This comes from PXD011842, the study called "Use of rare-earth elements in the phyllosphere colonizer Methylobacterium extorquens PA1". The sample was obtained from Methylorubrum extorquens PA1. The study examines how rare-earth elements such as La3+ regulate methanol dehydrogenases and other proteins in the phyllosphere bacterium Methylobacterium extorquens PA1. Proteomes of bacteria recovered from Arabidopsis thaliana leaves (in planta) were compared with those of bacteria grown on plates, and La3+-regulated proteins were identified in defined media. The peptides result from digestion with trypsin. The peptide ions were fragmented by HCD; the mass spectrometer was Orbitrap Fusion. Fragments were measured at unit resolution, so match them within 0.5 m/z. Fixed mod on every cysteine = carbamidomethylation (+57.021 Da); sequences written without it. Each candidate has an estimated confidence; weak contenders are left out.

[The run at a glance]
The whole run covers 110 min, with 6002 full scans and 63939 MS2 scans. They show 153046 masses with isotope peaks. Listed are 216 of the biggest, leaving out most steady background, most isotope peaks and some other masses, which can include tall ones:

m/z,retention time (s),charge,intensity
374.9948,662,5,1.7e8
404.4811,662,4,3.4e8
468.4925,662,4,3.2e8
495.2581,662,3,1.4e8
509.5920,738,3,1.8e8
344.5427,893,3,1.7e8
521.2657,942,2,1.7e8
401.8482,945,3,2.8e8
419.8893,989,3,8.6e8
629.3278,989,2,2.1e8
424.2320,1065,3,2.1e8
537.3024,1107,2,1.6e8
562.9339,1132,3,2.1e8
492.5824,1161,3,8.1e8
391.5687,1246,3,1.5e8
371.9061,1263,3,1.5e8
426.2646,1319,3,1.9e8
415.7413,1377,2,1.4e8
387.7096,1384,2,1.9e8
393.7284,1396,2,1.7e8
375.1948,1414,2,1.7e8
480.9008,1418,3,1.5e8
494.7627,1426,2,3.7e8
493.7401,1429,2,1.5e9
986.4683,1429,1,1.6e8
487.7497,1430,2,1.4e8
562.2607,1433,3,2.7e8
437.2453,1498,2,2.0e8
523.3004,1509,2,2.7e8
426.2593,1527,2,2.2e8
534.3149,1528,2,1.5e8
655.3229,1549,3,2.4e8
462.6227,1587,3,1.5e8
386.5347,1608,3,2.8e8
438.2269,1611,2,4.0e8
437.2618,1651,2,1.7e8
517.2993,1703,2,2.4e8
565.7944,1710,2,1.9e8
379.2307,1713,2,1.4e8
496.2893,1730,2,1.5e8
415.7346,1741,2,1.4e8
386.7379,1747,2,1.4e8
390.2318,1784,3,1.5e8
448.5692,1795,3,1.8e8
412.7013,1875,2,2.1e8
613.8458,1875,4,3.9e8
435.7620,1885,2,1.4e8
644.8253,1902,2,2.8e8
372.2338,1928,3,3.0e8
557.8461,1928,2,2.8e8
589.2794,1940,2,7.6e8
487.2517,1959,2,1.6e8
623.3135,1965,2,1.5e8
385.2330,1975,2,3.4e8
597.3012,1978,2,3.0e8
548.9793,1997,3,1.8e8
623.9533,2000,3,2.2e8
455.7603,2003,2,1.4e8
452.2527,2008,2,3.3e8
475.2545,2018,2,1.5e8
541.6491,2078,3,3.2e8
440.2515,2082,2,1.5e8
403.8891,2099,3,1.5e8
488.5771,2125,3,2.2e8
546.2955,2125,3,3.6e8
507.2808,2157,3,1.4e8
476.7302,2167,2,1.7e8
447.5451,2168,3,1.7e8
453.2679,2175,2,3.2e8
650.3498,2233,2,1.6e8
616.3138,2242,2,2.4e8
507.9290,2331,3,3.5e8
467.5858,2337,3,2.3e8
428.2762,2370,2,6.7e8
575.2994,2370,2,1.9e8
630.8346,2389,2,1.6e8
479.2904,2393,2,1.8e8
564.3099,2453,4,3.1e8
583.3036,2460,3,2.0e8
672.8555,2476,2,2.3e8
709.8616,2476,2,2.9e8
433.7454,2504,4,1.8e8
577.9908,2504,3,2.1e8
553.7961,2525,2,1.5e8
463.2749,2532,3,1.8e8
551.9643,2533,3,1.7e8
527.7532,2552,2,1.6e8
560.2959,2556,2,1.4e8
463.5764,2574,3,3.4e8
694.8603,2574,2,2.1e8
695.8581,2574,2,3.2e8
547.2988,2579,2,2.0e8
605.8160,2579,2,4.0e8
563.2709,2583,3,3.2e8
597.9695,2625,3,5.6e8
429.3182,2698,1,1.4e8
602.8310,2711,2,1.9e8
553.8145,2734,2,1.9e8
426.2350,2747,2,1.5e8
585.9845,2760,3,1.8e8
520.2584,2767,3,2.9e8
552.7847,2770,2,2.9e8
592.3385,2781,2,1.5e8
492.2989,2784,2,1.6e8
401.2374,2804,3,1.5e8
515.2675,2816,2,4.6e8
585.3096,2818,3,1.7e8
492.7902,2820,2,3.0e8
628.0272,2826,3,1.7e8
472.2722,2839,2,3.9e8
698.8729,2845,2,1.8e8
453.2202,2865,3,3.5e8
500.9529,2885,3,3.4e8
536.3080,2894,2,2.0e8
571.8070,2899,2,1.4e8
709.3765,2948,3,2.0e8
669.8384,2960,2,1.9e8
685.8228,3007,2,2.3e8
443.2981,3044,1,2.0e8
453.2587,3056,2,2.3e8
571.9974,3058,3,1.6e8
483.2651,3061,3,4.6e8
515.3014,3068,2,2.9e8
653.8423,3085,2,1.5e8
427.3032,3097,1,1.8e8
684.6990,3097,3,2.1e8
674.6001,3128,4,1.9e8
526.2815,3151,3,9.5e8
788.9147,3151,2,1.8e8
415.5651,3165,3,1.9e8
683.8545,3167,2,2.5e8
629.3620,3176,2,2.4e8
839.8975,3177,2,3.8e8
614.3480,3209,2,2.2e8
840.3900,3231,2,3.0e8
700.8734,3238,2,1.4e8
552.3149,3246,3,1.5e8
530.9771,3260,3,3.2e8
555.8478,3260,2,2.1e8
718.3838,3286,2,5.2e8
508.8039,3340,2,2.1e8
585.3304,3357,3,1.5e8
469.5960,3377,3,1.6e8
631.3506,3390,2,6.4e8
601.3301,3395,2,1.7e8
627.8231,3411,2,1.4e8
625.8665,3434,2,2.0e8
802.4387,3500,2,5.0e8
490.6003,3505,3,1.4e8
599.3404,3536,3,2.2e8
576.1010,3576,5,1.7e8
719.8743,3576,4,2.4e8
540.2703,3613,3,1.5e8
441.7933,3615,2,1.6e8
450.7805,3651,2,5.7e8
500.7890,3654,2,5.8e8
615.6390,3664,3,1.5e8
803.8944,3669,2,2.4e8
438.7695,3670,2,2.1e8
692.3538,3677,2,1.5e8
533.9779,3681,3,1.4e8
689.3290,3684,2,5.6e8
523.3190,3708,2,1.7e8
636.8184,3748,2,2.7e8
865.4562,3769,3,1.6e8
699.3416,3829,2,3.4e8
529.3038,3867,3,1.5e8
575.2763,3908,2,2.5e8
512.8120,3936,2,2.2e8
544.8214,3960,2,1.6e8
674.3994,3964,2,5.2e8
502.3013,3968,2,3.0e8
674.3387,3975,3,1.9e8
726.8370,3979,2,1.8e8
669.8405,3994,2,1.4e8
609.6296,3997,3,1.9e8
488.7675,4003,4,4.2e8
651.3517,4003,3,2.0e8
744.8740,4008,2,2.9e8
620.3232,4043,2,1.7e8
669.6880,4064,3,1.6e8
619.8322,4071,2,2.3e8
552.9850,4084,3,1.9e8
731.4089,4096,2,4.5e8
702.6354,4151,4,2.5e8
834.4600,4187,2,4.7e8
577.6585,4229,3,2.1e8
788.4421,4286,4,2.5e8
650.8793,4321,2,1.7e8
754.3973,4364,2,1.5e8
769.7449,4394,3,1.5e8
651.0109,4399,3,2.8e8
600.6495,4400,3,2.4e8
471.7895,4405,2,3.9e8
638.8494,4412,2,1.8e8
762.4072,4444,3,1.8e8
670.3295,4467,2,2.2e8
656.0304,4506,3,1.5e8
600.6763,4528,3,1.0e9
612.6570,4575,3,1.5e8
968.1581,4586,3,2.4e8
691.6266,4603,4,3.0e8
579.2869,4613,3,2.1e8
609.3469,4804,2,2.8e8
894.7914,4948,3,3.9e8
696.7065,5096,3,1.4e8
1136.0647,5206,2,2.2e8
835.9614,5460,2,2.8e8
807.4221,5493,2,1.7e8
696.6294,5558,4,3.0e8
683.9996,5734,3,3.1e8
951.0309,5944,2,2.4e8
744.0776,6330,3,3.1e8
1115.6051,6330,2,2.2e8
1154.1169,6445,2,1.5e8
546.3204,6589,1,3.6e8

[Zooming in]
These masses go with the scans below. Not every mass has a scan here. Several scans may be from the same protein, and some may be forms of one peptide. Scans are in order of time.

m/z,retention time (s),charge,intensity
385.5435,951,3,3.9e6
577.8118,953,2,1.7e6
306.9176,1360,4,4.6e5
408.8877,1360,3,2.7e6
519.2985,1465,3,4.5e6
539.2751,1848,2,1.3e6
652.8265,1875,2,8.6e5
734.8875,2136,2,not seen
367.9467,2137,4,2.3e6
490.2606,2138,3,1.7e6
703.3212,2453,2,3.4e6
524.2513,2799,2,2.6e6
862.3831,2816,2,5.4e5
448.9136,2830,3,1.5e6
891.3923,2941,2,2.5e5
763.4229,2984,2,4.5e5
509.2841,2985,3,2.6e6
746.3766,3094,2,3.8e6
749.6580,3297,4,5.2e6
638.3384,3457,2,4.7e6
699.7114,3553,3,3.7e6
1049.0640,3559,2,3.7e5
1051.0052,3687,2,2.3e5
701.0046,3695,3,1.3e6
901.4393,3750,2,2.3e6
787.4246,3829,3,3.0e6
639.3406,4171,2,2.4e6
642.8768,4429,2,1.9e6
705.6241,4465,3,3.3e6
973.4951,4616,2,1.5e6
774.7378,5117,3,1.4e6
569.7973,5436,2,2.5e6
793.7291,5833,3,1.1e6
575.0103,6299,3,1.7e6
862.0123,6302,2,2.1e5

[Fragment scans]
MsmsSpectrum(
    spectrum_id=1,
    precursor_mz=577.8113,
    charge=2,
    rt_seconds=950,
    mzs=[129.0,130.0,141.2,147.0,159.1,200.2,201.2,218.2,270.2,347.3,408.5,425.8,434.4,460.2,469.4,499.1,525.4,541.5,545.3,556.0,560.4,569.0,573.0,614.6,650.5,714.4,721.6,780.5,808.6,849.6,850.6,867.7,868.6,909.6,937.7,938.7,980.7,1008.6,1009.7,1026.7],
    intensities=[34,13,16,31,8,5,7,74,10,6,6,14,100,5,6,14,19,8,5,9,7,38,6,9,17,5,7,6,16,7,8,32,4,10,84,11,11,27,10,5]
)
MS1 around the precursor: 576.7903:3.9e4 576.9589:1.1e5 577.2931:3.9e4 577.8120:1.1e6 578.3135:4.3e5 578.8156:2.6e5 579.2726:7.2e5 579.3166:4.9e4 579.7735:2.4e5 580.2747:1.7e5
Top candidate: GTEPRPGLEAK 0.99
Matched peaks: b2-H2O 141.2; y1 147.0; b2 159.1; y2-H2O 200.2; y2-NH3 201.2; y2 218.2; b3-H2O 270.2; y3 347.3; y8++ 434.4; b9++ 469.4; y9++ 499.1; b5 541.5; prec-H2O++ 569.0; y6 614.6; a8 780.5; b8 808.6; y8-H2O 849.6; y8-NH3 850.6; y8 867.7; y8 isotope 868.6; a9 909.6; b9 937.7; b9 isotope 938.7; a10 980.7; b10 1008.6; b10 isotope 1009.7

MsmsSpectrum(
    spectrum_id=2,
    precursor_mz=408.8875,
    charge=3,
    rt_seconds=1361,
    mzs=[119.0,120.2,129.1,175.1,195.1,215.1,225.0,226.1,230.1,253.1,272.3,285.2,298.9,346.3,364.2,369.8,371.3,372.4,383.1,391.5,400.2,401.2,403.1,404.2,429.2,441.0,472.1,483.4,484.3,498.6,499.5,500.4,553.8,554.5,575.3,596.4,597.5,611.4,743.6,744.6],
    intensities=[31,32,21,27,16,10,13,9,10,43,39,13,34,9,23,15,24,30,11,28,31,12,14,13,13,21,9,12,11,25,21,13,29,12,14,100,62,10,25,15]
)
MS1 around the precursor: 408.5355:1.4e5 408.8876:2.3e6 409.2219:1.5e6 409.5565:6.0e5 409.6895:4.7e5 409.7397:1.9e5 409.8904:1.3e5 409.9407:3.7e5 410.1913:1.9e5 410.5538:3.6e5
Top candidate: TQDHFPKVPR 0.99
Matched peaks: immonium F 120.2; y1 175.1; b2 230.1; y2 272.3; y5++ 298.9; y3 371.3; y6++ 372.4; prec-H2O+++ 403.1; y7++ 441.0; y8++ 498.6; y4 499.5; y5 596.4; b5-H2O 611.4; y6 743.6; y6 isotope 744.6

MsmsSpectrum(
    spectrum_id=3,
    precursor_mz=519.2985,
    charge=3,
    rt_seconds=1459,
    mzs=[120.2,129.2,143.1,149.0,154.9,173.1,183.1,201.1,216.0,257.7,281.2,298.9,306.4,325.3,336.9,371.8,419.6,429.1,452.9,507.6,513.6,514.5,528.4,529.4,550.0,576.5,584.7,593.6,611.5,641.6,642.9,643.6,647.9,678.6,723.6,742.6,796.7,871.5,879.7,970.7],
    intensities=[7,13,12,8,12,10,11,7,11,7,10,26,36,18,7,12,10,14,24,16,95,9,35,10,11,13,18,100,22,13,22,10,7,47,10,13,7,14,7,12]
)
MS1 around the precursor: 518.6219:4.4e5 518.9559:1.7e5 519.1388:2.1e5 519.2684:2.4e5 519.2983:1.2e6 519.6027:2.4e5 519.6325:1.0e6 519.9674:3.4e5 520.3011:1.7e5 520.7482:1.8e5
Top candidate: EAAVSKVETLQRPK 0.99
Matched peaks: y1-H2O 129.2; b2-H2O 183.1; b2 201.1; y11+++ 429.1; y12+++ 452.9; prec-H2O+++ 513.6; y4 528.4; y4 isotope 529.4; y9++ 550.0; y10-H2O++ 584.7; y10++ 593.6; y5 641.6; y11++ 642.9; b12-H2O++ 647.9; y12++ 678.6; y6 742.6; b8-H2O 796.7; y7 871.5; y8 970.7

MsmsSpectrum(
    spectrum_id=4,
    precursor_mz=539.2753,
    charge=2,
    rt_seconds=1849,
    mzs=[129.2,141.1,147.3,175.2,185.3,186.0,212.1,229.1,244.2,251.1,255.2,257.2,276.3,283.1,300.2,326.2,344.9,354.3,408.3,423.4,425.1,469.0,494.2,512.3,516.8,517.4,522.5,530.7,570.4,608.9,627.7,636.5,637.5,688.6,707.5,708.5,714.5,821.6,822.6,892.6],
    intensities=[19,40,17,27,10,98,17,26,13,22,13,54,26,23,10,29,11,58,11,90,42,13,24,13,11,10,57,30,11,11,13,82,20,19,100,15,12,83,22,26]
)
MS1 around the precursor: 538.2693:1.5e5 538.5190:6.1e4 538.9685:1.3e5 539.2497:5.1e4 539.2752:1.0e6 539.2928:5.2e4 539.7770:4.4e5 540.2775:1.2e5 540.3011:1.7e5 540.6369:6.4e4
Top candidate: GGAANANVFTR 0.99
Matched peaks: y1 175.2; b3 186.0; b4 257.2; y2 276.3; y6++ or b5-NH3 354.3; y3 423.4; y4 522.5; prec-H2O++ 530.7; y5 636.5; y5 isotope 637.5; y6 707.5; y6 isotope 708.5; y7 821.6; y7 isotope 822.6; y8 892.6

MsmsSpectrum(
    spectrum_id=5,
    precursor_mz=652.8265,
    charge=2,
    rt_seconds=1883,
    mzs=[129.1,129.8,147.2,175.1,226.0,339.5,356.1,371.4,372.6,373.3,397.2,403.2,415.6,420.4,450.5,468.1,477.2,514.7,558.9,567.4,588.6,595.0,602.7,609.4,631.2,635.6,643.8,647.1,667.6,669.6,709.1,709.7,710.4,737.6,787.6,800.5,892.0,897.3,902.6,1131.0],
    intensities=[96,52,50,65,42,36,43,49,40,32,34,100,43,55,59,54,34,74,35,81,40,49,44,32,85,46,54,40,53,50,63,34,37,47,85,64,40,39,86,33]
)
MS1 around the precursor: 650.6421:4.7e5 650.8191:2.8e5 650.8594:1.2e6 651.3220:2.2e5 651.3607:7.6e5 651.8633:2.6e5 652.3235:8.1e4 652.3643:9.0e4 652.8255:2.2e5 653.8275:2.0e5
Top candidate: TRDVSLDDVER 0.75
Matched peaks: y1 175.1; b3 373.3; y3 403.2; prec-H2O++ 643.8; b7 787.6; b8 902.6

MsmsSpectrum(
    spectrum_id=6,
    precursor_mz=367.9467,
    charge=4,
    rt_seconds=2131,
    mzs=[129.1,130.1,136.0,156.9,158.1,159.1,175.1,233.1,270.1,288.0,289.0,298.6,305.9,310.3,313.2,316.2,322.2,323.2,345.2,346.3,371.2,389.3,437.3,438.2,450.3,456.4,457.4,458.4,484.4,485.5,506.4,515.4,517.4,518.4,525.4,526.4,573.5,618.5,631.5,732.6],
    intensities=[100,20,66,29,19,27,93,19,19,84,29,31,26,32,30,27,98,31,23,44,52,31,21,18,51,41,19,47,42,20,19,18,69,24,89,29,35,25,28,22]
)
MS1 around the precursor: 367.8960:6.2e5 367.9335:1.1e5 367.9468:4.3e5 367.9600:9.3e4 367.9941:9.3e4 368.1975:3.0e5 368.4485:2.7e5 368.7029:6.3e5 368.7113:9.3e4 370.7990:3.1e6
Top candidate: GVRPDIVTGHDFR 0.99
Matched peaks: a2 129.1; y1 175.1; b3 313.2; y5++ 316.2; y2 322.2; b10+++ 345.2; y3 437.3; b5 525.4; b5 isotope 526.4; y5 631.5

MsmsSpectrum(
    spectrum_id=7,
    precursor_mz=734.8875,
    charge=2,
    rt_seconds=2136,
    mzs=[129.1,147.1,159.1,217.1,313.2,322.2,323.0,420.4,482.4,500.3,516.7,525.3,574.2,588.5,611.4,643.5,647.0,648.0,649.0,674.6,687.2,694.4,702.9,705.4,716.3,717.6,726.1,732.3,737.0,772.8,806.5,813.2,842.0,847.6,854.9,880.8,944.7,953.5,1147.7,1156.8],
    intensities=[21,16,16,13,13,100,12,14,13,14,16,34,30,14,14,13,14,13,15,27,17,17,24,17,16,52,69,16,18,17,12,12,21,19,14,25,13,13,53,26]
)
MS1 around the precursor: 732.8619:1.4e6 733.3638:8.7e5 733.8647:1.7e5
Same neutral mass as scan 6, at another charge and at about the same time. Shared peaks include that scan's b3, b5 and y2.
Top candidate: GVRPDIVTGHDFR 0.99
Matched peaks: a2 129.1; b3 313.2; y2 322.2; b5 525.3; y4 574.2; prec-H2O++ 726.1; y6 732.3; y8 944.7; b11 1147.7; y10 1156.8

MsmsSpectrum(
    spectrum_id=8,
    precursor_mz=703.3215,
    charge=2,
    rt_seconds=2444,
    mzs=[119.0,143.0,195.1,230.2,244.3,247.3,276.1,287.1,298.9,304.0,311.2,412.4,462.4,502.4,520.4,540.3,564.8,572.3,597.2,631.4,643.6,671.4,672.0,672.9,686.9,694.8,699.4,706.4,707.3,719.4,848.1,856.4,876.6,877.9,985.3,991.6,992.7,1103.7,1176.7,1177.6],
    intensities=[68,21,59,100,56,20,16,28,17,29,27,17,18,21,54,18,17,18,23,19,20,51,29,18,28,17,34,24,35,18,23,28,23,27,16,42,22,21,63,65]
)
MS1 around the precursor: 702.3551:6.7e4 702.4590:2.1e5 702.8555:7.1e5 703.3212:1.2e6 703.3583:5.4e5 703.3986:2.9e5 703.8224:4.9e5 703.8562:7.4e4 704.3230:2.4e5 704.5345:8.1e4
Top candidate: TQGQDGLWSEER 0.99
Matched peaks: b2 230.2; b3 287.1; a5 or y4-H2O 502.4; y4 520.4; prec-H2O++ 694.8; y5 706.4; y7 876.6; y8 991.6; y8 isotope 992.7; y10 1176.7

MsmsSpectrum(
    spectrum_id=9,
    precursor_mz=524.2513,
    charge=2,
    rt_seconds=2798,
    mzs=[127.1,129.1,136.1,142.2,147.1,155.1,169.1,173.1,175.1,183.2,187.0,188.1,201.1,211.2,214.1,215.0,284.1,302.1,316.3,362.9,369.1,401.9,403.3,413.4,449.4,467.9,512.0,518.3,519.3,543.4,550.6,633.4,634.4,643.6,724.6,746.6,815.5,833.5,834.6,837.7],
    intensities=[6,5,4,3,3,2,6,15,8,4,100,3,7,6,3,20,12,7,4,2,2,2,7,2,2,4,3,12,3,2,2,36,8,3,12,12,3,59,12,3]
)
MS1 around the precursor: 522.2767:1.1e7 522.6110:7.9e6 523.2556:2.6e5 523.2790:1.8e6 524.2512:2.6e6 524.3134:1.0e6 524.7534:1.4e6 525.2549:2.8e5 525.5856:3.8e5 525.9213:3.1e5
Top candidate: DVSLDDVER 0.99
Matched peaks: y1 175.1; a2 187.0; b2 215.0; b3-H2O 284.1; b3 302.1; y3 403.3; y4 518.3; y4 isotope 519.3; y5 633.4; y5 isotope 634.4; y6 746.6; y7-H2O 815.5; y7 833.5; y7 isotope 834.6

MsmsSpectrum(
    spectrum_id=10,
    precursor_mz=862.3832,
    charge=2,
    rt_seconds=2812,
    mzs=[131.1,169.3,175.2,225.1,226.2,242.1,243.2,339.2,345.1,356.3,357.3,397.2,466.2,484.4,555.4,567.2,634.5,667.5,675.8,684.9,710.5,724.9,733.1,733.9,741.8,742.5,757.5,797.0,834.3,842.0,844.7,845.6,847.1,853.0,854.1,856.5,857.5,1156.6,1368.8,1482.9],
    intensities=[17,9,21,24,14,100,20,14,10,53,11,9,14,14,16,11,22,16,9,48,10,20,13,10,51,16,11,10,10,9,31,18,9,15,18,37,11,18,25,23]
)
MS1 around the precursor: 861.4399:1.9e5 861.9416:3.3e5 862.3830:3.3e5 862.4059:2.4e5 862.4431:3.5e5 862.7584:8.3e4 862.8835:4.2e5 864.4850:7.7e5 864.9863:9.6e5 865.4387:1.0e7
Top candidate: IQNPDGGWGEDASSYK 0.90
Matched peaks: b2-NH3 225.1; b3-NH3 339.2; b3 356.3; b3 isotope 357.3; y3 397.2; y4 484.4; y5 555.4; y13++ 684.9; y14-H2O++ 733.1; y14++ 741.8; y15-H2O++ 797.0; y8 856.5; y8 isotope 857.5; y11 1156.6; y13 1368.8; y14 1482.9

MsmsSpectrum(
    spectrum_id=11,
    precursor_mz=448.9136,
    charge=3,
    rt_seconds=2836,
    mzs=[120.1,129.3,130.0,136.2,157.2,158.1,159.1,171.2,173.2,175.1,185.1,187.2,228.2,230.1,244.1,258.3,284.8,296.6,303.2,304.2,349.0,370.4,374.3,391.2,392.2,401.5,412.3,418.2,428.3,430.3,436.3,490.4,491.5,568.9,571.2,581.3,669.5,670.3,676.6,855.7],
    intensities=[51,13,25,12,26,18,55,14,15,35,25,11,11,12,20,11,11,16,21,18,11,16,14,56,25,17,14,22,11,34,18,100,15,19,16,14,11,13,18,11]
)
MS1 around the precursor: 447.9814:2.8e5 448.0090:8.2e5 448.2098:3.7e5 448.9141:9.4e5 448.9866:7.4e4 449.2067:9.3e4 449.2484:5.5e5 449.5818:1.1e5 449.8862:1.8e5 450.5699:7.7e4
Top candidate: AIDKAVAWVSER 0.99
Matched peaks: a2 157.2; immonium W 159.1; y1 175.1; b2 185.1; y2 304.2; y6++ 374.3; y3 391.2; b4 or b8++ 428.3; y4 490.4; y4 isotope 491.5; y10++ or b6-NH3 581.3; b7 669.5

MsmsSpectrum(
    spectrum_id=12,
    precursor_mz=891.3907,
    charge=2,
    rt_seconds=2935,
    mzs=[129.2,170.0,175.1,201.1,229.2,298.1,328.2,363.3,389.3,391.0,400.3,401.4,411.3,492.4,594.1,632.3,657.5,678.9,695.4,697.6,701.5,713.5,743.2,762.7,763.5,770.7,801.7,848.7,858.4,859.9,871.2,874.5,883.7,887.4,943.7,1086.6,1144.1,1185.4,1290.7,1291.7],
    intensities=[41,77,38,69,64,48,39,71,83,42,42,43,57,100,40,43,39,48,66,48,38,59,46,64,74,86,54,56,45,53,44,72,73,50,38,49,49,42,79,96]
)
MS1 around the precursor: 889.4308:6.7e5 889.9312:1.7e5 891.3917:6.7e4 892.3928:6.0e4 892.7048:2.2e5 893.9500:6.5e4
Top candidate: MGAERPMTFGPDEMGR 0.90
Matched peaks: y3 363.3; b4 389.3; y4 492.4; y12++ 697.6; b8 874.5; b12 1290.7

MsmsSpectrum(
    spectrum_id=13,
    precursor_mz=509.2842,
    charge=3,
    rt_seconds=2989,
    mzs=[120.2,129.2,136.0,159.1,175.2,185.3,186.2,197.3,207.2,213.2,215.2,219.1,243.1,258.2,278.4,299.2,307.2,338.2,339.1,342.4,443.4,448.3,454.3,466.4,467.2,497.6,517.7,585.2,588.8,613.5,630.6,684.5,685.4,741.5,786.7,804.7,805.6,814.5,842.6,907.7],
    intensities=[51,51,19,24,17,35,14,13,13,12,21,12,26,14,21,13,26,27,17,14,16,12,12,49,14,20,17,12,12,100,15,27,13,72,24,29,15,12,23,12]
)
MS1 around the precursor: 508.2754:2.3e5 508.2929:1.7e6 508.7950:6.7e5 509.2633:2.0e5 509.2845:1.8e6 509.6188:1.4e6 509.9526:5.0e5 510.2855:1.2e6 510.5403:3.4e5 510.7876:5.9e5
Top candidate: LKEIVTTGAFQYR 0.98
Matched peaks: immonium F 120.2; y1 175.2; y2 338.2; y3-H2O or b9-H2O++ 448.3; y3 466.4; y3 isotope 467.2; y4 613.5; b6 or y5 684.5; y6 741.5; y7 or b8 842.6

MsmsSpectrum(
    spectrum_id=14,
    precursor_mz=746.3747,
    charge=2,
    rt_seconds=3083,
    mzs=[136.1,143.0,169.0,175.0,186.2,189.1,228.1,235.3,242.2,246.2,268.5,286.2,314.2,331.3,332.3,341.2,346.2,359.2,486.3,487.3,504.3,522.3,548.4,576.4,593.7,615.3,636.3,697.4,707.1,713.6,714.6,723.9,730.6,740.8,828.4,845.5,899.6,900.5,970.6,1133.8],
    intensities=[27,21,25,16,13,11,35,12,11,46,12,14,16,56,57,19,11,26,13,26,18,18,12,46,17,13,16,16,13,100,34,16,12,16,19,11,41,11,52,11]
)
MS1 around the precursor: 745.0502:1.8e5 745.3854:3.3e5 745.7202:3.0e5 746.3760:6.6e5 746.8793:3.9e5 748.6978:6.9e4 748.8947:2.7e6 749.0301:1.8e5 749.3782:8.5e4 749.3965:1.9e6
Top candidate: STGLYAADPELQAR 0.95
Matched peaks: immonium Y 136.1; y1 175.0; b2 189.1; b3-H2O or y2-H2O 228.1; y2 or b3 246.2; a4 331.3; b4-H2O 341.2; b4 359.2; y4 487.3; b5-H2O 504.3; b5 522.3; y6 713.6; y6 isotope 714.6; y7 828.4; y8 899.6; y8 isotope 900.5; y9 970.6; y10 1133.8

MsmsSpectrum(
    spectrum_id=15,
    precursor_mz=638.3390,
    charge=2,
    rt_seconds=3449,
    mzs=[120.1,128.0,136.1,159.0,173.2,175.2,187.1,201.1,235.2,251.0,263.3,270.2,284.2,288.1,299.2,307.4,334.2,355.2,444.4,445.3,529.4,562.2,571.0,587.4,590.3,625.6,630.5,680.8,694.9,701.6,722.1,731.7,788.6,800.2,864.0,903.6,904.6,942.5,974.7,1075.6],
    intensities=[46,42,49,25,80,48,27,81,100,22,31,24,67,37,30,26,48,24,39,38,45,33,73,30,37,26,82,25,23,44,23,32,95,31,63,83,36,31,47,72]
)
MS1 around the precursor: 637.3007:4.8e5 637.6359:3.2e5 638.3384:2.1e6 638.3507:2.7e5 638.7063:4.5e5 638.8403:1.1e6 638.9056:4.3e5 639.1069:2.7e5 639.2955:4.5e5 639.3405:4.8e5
Top candidate: VTTADGTWGLVR 0.99
Matched peaks: immonium W 159.0; a2 173.2; y1 175.2; b2 201.1; b3-H2O 284.2; b4-H2O 355.2; y4 444.4; y5 630.5; y6 731.7; y7 788.6; y8 903.6; y8 isotope 904.6; y9 974.7; y10 1075.6

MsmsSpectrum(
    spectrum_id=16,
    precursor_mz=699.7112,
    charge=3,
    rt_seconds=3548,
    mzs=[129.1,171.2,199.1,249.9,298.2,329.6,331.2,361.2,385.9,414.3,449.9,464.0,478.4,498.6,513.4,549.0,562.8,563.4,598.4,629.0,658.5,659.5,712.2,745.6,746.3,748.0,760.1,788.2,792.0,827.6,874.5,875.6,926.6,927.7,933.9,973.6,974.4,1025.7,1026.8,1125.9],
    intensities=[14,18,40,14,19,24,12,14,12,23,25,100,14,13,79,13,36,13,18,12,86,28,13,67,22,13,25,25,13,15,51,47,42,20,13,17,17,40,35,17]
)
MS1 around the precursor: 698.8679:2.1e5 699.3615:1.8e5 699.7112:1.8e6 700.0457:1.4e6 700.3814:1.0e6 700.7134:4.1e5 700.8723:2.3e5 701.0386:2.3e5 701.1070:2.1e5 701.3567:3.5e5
Top candidate: ASSNKPELVVVVESPVSEAR 0.90
Matched peaks: b8++ 414.3; b9++ 464.0; b10++ 513.4; b11++ 562.8; y6 658.5; y6 isotope 659.5; y7 745.6; y14-H2O++ 748.0; b15-H2O++ 760.1; b8 827.6; y8 874.5; y9 973.6; b10 1025.7

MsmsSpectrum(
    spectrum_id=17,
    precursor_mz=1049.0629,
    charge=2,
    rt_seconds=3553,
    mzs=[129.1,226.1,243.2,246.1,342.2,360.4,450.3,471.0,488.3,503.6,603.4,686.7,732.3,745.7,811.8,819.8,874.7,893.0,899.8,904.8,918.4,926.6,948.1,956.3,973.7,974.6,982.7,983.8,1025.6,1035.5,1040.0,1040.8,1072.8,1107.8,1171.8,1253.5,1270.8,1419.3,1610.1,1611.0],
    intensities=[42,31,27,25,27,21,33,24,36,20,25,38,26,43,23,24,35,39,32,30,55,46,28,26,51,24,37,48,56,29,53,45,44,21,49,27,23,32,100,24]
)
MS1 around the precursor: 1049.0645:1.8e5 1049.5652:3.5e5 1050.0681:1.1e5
The same neutral mass as scan 16, in a different charge state and at about the same time. Recurring here: that scan's b10, y7, y8 and y9.
Top candidate: ASSNKPELVVVVESPVSEAR 0.90
Matched peaks: b3 or y2 246.1; b4 360.4; b5 488.3; y7 745.7; y8 874.7; b9 926.6; y9 973.7; y9 isotope 974.6; b10 1025.6; prec-H2O++ 1040.0; y10 1072.8; b11-NH3 1107.8; y11 1171.8; y12 1270.8; y15 1610.1; y15 isotope 1611.0

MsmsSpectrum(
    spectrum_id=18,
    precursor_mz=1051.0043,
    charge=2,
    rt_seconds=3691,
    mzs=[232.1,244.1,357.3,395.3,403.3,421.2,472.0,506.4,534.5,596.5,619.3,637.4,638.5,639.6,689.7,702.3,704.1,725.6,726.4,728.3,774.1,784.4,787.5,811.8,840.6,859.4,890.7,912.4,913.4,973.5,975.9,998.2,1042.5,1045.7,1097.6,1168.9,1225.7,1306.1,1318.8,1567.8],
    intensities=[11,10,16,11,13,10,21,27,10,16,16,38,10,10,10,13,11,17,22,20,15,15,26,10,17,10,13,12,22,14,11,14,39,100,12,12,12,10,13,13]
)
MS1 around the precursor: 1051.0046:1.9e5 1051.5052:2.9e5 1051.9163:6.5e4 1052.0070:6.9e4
Top candidate: GVTYLLNDQEKDGSWYGR 0.99
Matched peaks: y2 232.1; y3 395.3; b4-H2O 403.3; b4 421.2; a5 506.4; b5 534.5; y6 725.6; y12++ 728.3; y13++ 784.4; y7 840.6; b8-NH3 859.4; y9 1097.6; y10 1225.7; y13 1567.8

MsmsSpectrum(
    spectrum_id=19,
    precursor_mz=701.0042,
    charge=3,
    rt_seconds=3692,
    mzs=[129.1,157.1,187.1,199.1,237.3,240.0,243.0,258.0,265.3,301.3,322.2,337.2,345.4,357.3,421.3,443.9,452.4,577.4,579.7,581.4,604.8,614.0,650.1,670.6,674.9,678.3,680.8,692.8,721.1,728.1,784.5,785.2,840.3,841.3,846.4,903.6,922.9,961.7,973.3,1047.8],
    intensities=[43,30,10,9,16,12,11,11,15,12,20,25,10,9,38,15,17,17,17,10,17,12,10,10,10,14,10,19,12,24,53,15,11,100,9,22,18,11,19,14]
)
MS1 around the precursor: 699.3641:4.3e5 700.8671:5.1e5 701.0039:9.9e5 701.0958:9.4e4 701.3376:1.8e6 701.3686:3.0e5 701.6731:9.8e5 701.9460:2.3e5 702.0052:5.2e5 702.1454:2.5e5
Same neutral mass as scan 18, at another charge and at about the same time. Recurring here: scan 18's b4, y7, y12++ and y13++.
Top candidate: GVTYLLNDQEKDGSWYGR 0.90
Matched peaks: a2 129.1; b2 157.1; b3-H2O 240.0; b3 258.0; b4 421.3; y4 581.4; y12++ 728.1; y13++ 784.5; y7 840.3; y14++ 841.3; y15++ 922.9; y16++ 973.3

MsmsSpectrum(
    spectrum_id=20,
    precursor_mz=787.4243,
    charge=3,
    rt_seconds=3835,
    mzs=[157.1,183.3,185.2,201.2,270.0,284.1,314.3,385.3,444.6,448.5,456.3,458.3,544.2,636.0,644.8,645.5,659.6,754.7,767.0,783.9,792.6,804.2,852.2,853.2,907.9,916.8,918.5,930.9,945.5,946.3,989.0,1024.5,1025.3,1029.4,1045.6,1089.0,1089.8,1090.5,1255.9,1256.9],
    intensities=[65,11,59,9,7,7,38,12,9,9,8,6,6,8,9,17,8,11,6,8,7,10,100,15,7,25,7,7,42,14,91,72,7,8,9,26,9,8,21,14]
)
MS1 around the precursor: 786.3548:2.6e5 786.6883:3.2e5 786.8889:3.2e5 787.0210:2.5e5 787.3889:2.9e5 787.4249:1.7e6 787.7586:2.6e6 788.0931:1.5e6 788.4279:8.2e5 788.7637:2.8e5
Top candidate: ALEASGEPVGGHPITSLVTVNGVR 0.90
Matched peaks: a2 or y1-H2O 157.1; b2 185.2; b3 314.3; b4 385.3; b10++ 456.3; y6 645.5; y20+++ 659.6; y17++ 852.2; y18++ 916.8; y19++ 945.5; y20++ 989.0; y21++ 1024.5; y10 1045.6; y22++ 1089.0; y12 1255.9; y12 isotope 1256.9

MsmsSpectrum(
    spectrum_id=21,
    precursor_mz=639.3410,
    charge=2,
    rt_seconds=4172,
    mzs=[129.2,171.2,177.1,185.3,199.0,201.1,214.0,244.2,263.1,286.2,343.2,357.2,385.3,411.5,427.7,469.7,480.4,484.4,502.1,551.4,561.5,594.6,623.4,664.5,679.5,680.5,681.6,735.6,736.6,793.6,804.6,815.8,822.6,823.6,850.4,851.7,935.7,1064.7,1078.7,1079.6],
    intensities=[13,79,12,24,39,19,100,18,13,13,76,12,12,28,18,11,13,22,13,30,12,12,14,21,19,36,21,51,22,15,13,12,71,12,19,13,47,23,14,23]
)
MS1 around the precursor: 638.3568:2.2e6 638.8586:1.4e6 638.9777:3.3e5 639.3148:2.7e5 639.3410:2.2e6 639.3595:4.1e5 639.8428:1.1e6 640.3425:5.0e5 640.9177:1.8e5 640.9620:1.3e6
Top candidate: VNELSALAGFEK 0.99
Matched peaks: y1-H2O 129.2; b3 343.2; y4 480.4; y5 551.4; y6 664.5; y7 735.6; y7 isotope 736.6; y8-H2O 804.6; y8 822.6; y8 isotope 823.6; y9 935.7; y10 1064.7

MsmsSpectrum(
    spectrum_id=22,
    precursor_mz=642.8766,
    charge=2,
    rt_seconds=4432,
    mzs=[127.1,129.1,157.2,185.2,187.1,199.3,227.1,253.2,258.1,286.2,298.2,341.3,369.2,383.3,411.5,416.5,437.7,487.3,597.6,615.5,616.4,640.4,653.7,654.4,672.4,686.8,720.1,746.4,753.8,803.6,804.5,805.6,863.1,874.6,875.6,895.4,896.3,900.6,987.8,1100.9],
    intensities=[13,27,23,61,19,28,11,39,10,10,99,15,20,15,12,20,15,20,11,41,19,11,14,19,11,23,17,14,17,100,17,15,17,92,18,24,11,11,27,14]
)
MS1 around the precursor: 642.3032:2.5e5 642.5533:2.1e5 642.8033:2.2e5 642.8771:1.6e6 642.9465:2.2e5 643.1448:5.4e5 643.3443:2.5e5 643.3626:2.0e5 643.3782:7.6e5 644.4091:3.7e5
Top candidate: LALIAGMQAAGLR 0.99
Matched peaks: a2 or y1-H2O 157.2; b2 185.2; b3 298.2; a4 383.3; b4 411.5; y4 416.5; y5 487.3; y6 615.5; y6 isotope 616.4; y7 746.4; y8 803.6; y8 isotope 804.5; y9 874.6; y9 isotope 875.6; y10 987.8; y11 1100.9

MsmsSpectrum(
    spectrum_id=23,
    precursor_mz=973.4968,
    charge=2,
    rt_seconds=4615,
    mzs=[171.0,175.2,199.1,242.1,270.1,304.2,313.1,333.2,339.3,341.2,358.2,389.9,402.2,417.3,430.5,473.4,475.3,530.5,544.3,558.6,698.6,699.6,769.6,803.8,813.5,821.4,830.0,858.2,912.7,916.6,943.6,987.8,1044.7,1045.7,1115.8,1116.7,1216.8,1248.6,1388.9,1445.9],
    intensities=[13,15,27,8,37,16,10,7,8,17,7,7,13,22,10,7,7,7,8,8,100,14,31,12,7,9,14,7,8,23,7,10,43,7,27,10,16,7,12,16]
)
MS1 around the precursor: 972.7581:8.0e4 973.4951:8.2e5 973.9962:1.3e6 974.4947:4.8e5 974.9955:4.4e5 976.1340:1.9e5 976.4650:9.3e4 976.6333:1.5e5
Top candidate: VVAACGN(deam)GTAGAFAPALLER 0.95
Matched peaks: y1 175.2; b2 199.1; a3 242.1; b3 270.1; y2 304.2; a4 313.1; b4 341.2; y3 417.3; a5 473.4; y6 698.6; y6 isotope 699.6; y7 769.6; y16++ 803.8; b9-H2O 813.5; y8 916.6; y9 987.8; y10 1044.7; y10 isotope 1045.7; y11 1115.8; y11 isotope 1116.7; y12 1216.8; b14 1248.6; y14 1388.9; y15 1445.9

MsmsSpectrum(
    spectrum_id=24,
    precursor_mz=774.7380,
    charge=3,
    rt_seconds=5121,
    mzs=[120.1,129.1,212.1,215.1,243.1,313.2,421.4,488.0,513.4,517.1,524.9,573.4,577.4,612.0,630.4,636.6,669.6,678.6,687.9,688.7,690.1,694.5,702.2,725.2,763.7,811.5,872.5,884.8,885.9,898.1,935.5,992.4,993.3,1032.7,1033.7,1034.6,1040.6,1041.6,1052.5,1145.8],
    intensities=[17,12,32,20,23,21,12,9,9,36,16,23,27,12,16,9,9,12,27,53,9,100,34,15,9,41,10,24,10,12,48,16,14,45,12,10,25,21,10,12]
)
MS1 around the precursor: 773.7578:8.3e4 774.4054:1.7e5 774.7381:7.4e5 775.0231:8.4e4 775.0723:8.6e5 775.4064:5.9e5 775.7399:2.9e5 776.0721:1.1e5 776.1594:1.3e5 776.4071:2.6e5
Top candidate: LEPNTFAFEQLPMVKPTGFR 0.90
Matched peaks: immonium F 120.1; a2 215.1; b2 243.1; y9++ 517.1; y10++ 573.4; y5 577.4; b12++ 694.5; y12++ 702.2; y15++ 884.8; y8 935.5; y17++ or b18-H2O++ 992.4; y9 1032.7; y9 isotope 1033.7; y18++ 1040.6; y10 1145.8

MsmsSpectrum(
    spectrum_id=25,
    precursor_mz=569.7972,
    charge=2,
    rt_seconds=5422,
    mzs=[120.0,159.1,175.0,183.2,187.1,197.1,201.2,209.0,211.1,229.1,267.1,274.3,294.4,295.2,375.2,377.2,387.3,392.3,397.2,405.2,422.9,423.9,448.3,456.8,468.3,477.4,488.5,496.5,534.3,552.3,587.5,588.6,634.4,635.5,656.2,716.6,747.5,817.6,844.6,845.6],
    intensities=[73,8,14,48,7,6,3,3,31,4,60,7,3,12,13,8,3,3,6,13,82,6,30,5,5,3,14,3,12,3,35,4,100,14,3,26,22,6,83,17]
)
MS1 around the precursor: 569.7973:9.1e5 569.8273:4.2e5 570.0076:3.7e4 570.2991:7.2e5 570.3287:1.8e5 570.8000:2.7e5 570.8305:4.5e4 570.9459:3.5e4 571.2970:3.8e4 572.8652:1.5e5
Top candidate: FFPLWAMAR 0.99
Matched peaks: immonium W 159.1; y1 175.0; y2-NH3 229.1; a2 267.1; b2 295.2; b3-NH3 375.2; y3 377.2; b3 392.3; y7++ 422.9; y4 448.3; a4 477.4; y8++ 496.5; y5 634.4; y5 isotope 635.5; y6 747.5; y7 844.6; y7 isotope 845.6

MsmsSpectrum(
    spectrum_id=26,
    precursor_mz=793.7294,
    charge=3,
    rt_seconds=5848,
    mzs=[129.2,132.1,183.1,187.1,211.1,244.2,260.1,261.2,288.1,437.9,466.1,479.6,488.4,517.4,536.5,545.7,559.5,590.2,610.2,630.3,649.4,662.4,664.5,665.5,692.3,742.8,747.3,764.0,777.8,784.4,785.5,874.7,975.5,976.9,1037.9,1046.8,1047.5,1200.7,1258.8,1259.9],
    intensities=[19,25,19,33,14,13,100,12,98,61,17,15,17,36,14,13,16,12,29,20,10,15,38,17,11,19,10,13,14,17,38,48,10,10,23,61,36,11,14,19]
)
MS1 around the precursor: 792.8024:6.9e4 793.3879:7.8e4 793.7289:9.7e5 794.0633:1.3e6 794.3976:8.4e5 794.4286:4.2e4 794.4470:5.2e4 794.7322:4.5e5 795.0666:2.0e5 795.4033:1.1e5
Top candidate: TWPGSPHATWPWTPIFGGIDR 0.90
Matched peaks: a2 260.1; b2 288.1; y8++ 437.9; y9++ 488.4; y5 517.4; b11++ 610.2; y11++ 630.3; y6 664.5; y6 isotope 665.5; y7 777.8; y8 874.7; y9 975.5; y19-H2O++ 1037.9; y19++ 1046.8; b11-H2O 1200.7; y11 1258.8

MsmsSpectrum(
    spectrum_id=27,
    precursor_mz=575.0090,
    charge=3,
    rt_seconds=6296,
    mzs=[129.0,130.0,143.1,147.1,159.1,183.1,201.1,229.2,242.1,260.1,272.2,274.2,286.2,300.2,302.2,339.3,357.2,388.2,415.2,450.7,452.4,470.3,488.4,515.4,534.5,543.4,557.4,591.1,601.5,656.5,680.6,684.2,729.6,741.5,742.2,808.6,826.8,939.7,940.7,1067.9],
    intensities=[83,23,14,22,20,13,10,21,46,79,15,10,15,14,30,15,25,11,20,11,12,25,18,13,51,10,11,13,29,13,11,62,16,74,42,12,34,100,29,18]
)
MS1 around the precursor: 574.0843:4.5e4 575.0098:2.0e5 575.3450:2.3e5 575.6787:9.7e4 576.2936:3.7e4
Top candidate: AGLDWLKPLQILDIK 0.99
Matched peaks: b2 129.0; y1 147.1; immonium W 159.1; b3 242.1; y2 260.1; b4-H2O 339.3; b4 357.2; y8++ or y4-H2O 470.3; y4 488.4; y9++ 534.5; b5 543.4; y10++ 591.1; y5 601.5; b6 656.5; y11++ 684.2; y6 729.6; y12++ 741.5; y14++ 826.8; y8 939.7; y8 isotope 940.7; y9 1067.9

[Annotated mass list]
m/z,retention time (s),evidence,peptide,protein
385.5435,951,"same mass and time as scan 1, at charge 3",GTEPRPGLEAK,shc
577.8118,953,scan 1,GTEPRPGLEAK,shc
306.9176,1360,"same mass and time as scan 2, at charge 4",TQDHFPKVPR,shc
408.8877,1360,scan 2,TQDHFPKVPR,shc
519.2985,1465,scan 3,EAAVSKVETLQRPK,shc
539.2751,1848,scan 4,GGAANANVFTR,shc
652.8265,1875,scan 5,TRDVSLDDVER (uncertain),"shc, if the peptide is right"
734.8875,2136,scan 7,GVRPDIVTGHDFR,Phosphomannomutase/phosphoglucomutase (A0AAX3WEF5)
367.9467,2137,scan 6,GVRPDIVTGHDFR,Phosphomannomutase/phosphoglucomutase (A0AAX3WEF5)
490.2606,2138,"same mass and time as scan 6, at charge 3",GVRPDIVTGHDFR,Phosphomannomutase/phosphoglucomutase (A0AAX3WEF5)
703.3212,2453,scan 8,TQGQDGLWSEER,shc
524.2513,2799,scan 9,DVSLDDVER,shc
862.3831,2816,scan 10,IQNPDGGWGEDASSYK,shc
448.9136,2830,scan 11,AIDKAVAWVSER,shc
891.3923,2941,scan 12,MGAERPMTFGPDEMGR,Phosphomannomutase/phosphoglucomutase (A0AAX3WEF5)
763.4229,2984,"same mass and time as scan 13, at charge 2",LKEIVTTGAFQYR,Phosphomannomutase/phosphoglucomutase (A0AAX3WEF5)
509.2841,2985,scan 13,LKEIVTTGAFQYR,Phosphomannomutase/phosphoglucomutase (A0AAX3WEF5)
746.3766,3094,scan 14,STGLYAADPELQAR,Phosphomannomutase/phosphoglucomutase (A0AAX3WEF5)
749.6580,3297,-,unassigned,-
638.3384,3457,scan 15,VTTADGTWGLVR,Phosphomannomutase/phosphoglucomutase (A0AAX3WEF5)
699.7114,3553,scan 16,ASSNKPELVVVVESPVSEAR,Phosphomannomutase/phosphoglucomutase (A0AAX3WEF5)
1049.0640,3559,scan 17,ASSNKPELVVVVESPVSEAR,Phosphomannomutase/phosphoglucomutase (A0AAX3WEF5)
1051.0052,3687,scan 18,GVTYLLNDQEKDGSWYGR,shc
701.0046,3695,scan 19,GVTYLLNDQEKDGSWYGR,shc
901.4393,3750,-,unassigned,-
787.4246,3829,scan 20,ALEASGEPVGGHPITSLVTVNGVR,Phosphomannomutase/phosphoglucomutase (A0AAX3WEF5)
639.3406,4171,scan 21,VNELSALAGFEK,Phosphomannomutase/phosphoglucomutase (A0AAX3WEF5)
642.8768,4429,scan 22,LALIAGMQAAGLR,Phosphomannomutase/phosphoglucomutase (A0AAX3WEF5)
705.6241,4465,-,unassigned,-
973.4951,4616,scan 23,VVAACGN(deam)GTAGAFAPALLER,Phosphomannomutase/phosphoglucomutase (A0AAX3WEF5)
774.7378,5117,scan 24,LEPNTFAFEQLPMVKPTGFR,Phosphomannomutase/phosphoglucomutase (A0AAX3WEF5)
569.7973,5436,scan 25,FFPLWAMAR,shc
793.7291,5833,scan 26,TWPGSPHATWPWTPIFGGIDR,shc
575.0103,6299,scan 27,AGLDWLKPLQILDIK,shc
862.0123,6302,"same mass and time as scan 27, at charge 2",AGLDWLKPLQILDIK,shc

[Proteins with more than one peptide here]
- Scans 1, 2, 3, 4, 8, 9, 10, 11, 18, 19, 25, 26 and 27: 12 peptides of Squalene--hopene cyclase (shc, A0A1S1NYH7, Methylorubrum extorquens). These scans cover residues 3-16, 19-27, 68-78, 137-147, 224-244, 249-258, 261-272, 356-370, 499-516, 554-569, 612-623 and 643-651 of its 667 residues. Scan 5 may belong here too.
- Scans 6, 7, 12, 13, 14, 15, 16, 17, 20, 21, 22, 23 and 24: 11 peptides of Phosphomannomutase/phosphoglucomutase (KEC54_23145, A0AAX3WEF5, Methylorubrum extorquens). These scans cover residues 16-35, 67-79, 87-99, 140-168, 200-219, 311-324, 342-353 and 427-482 of its 507 residues.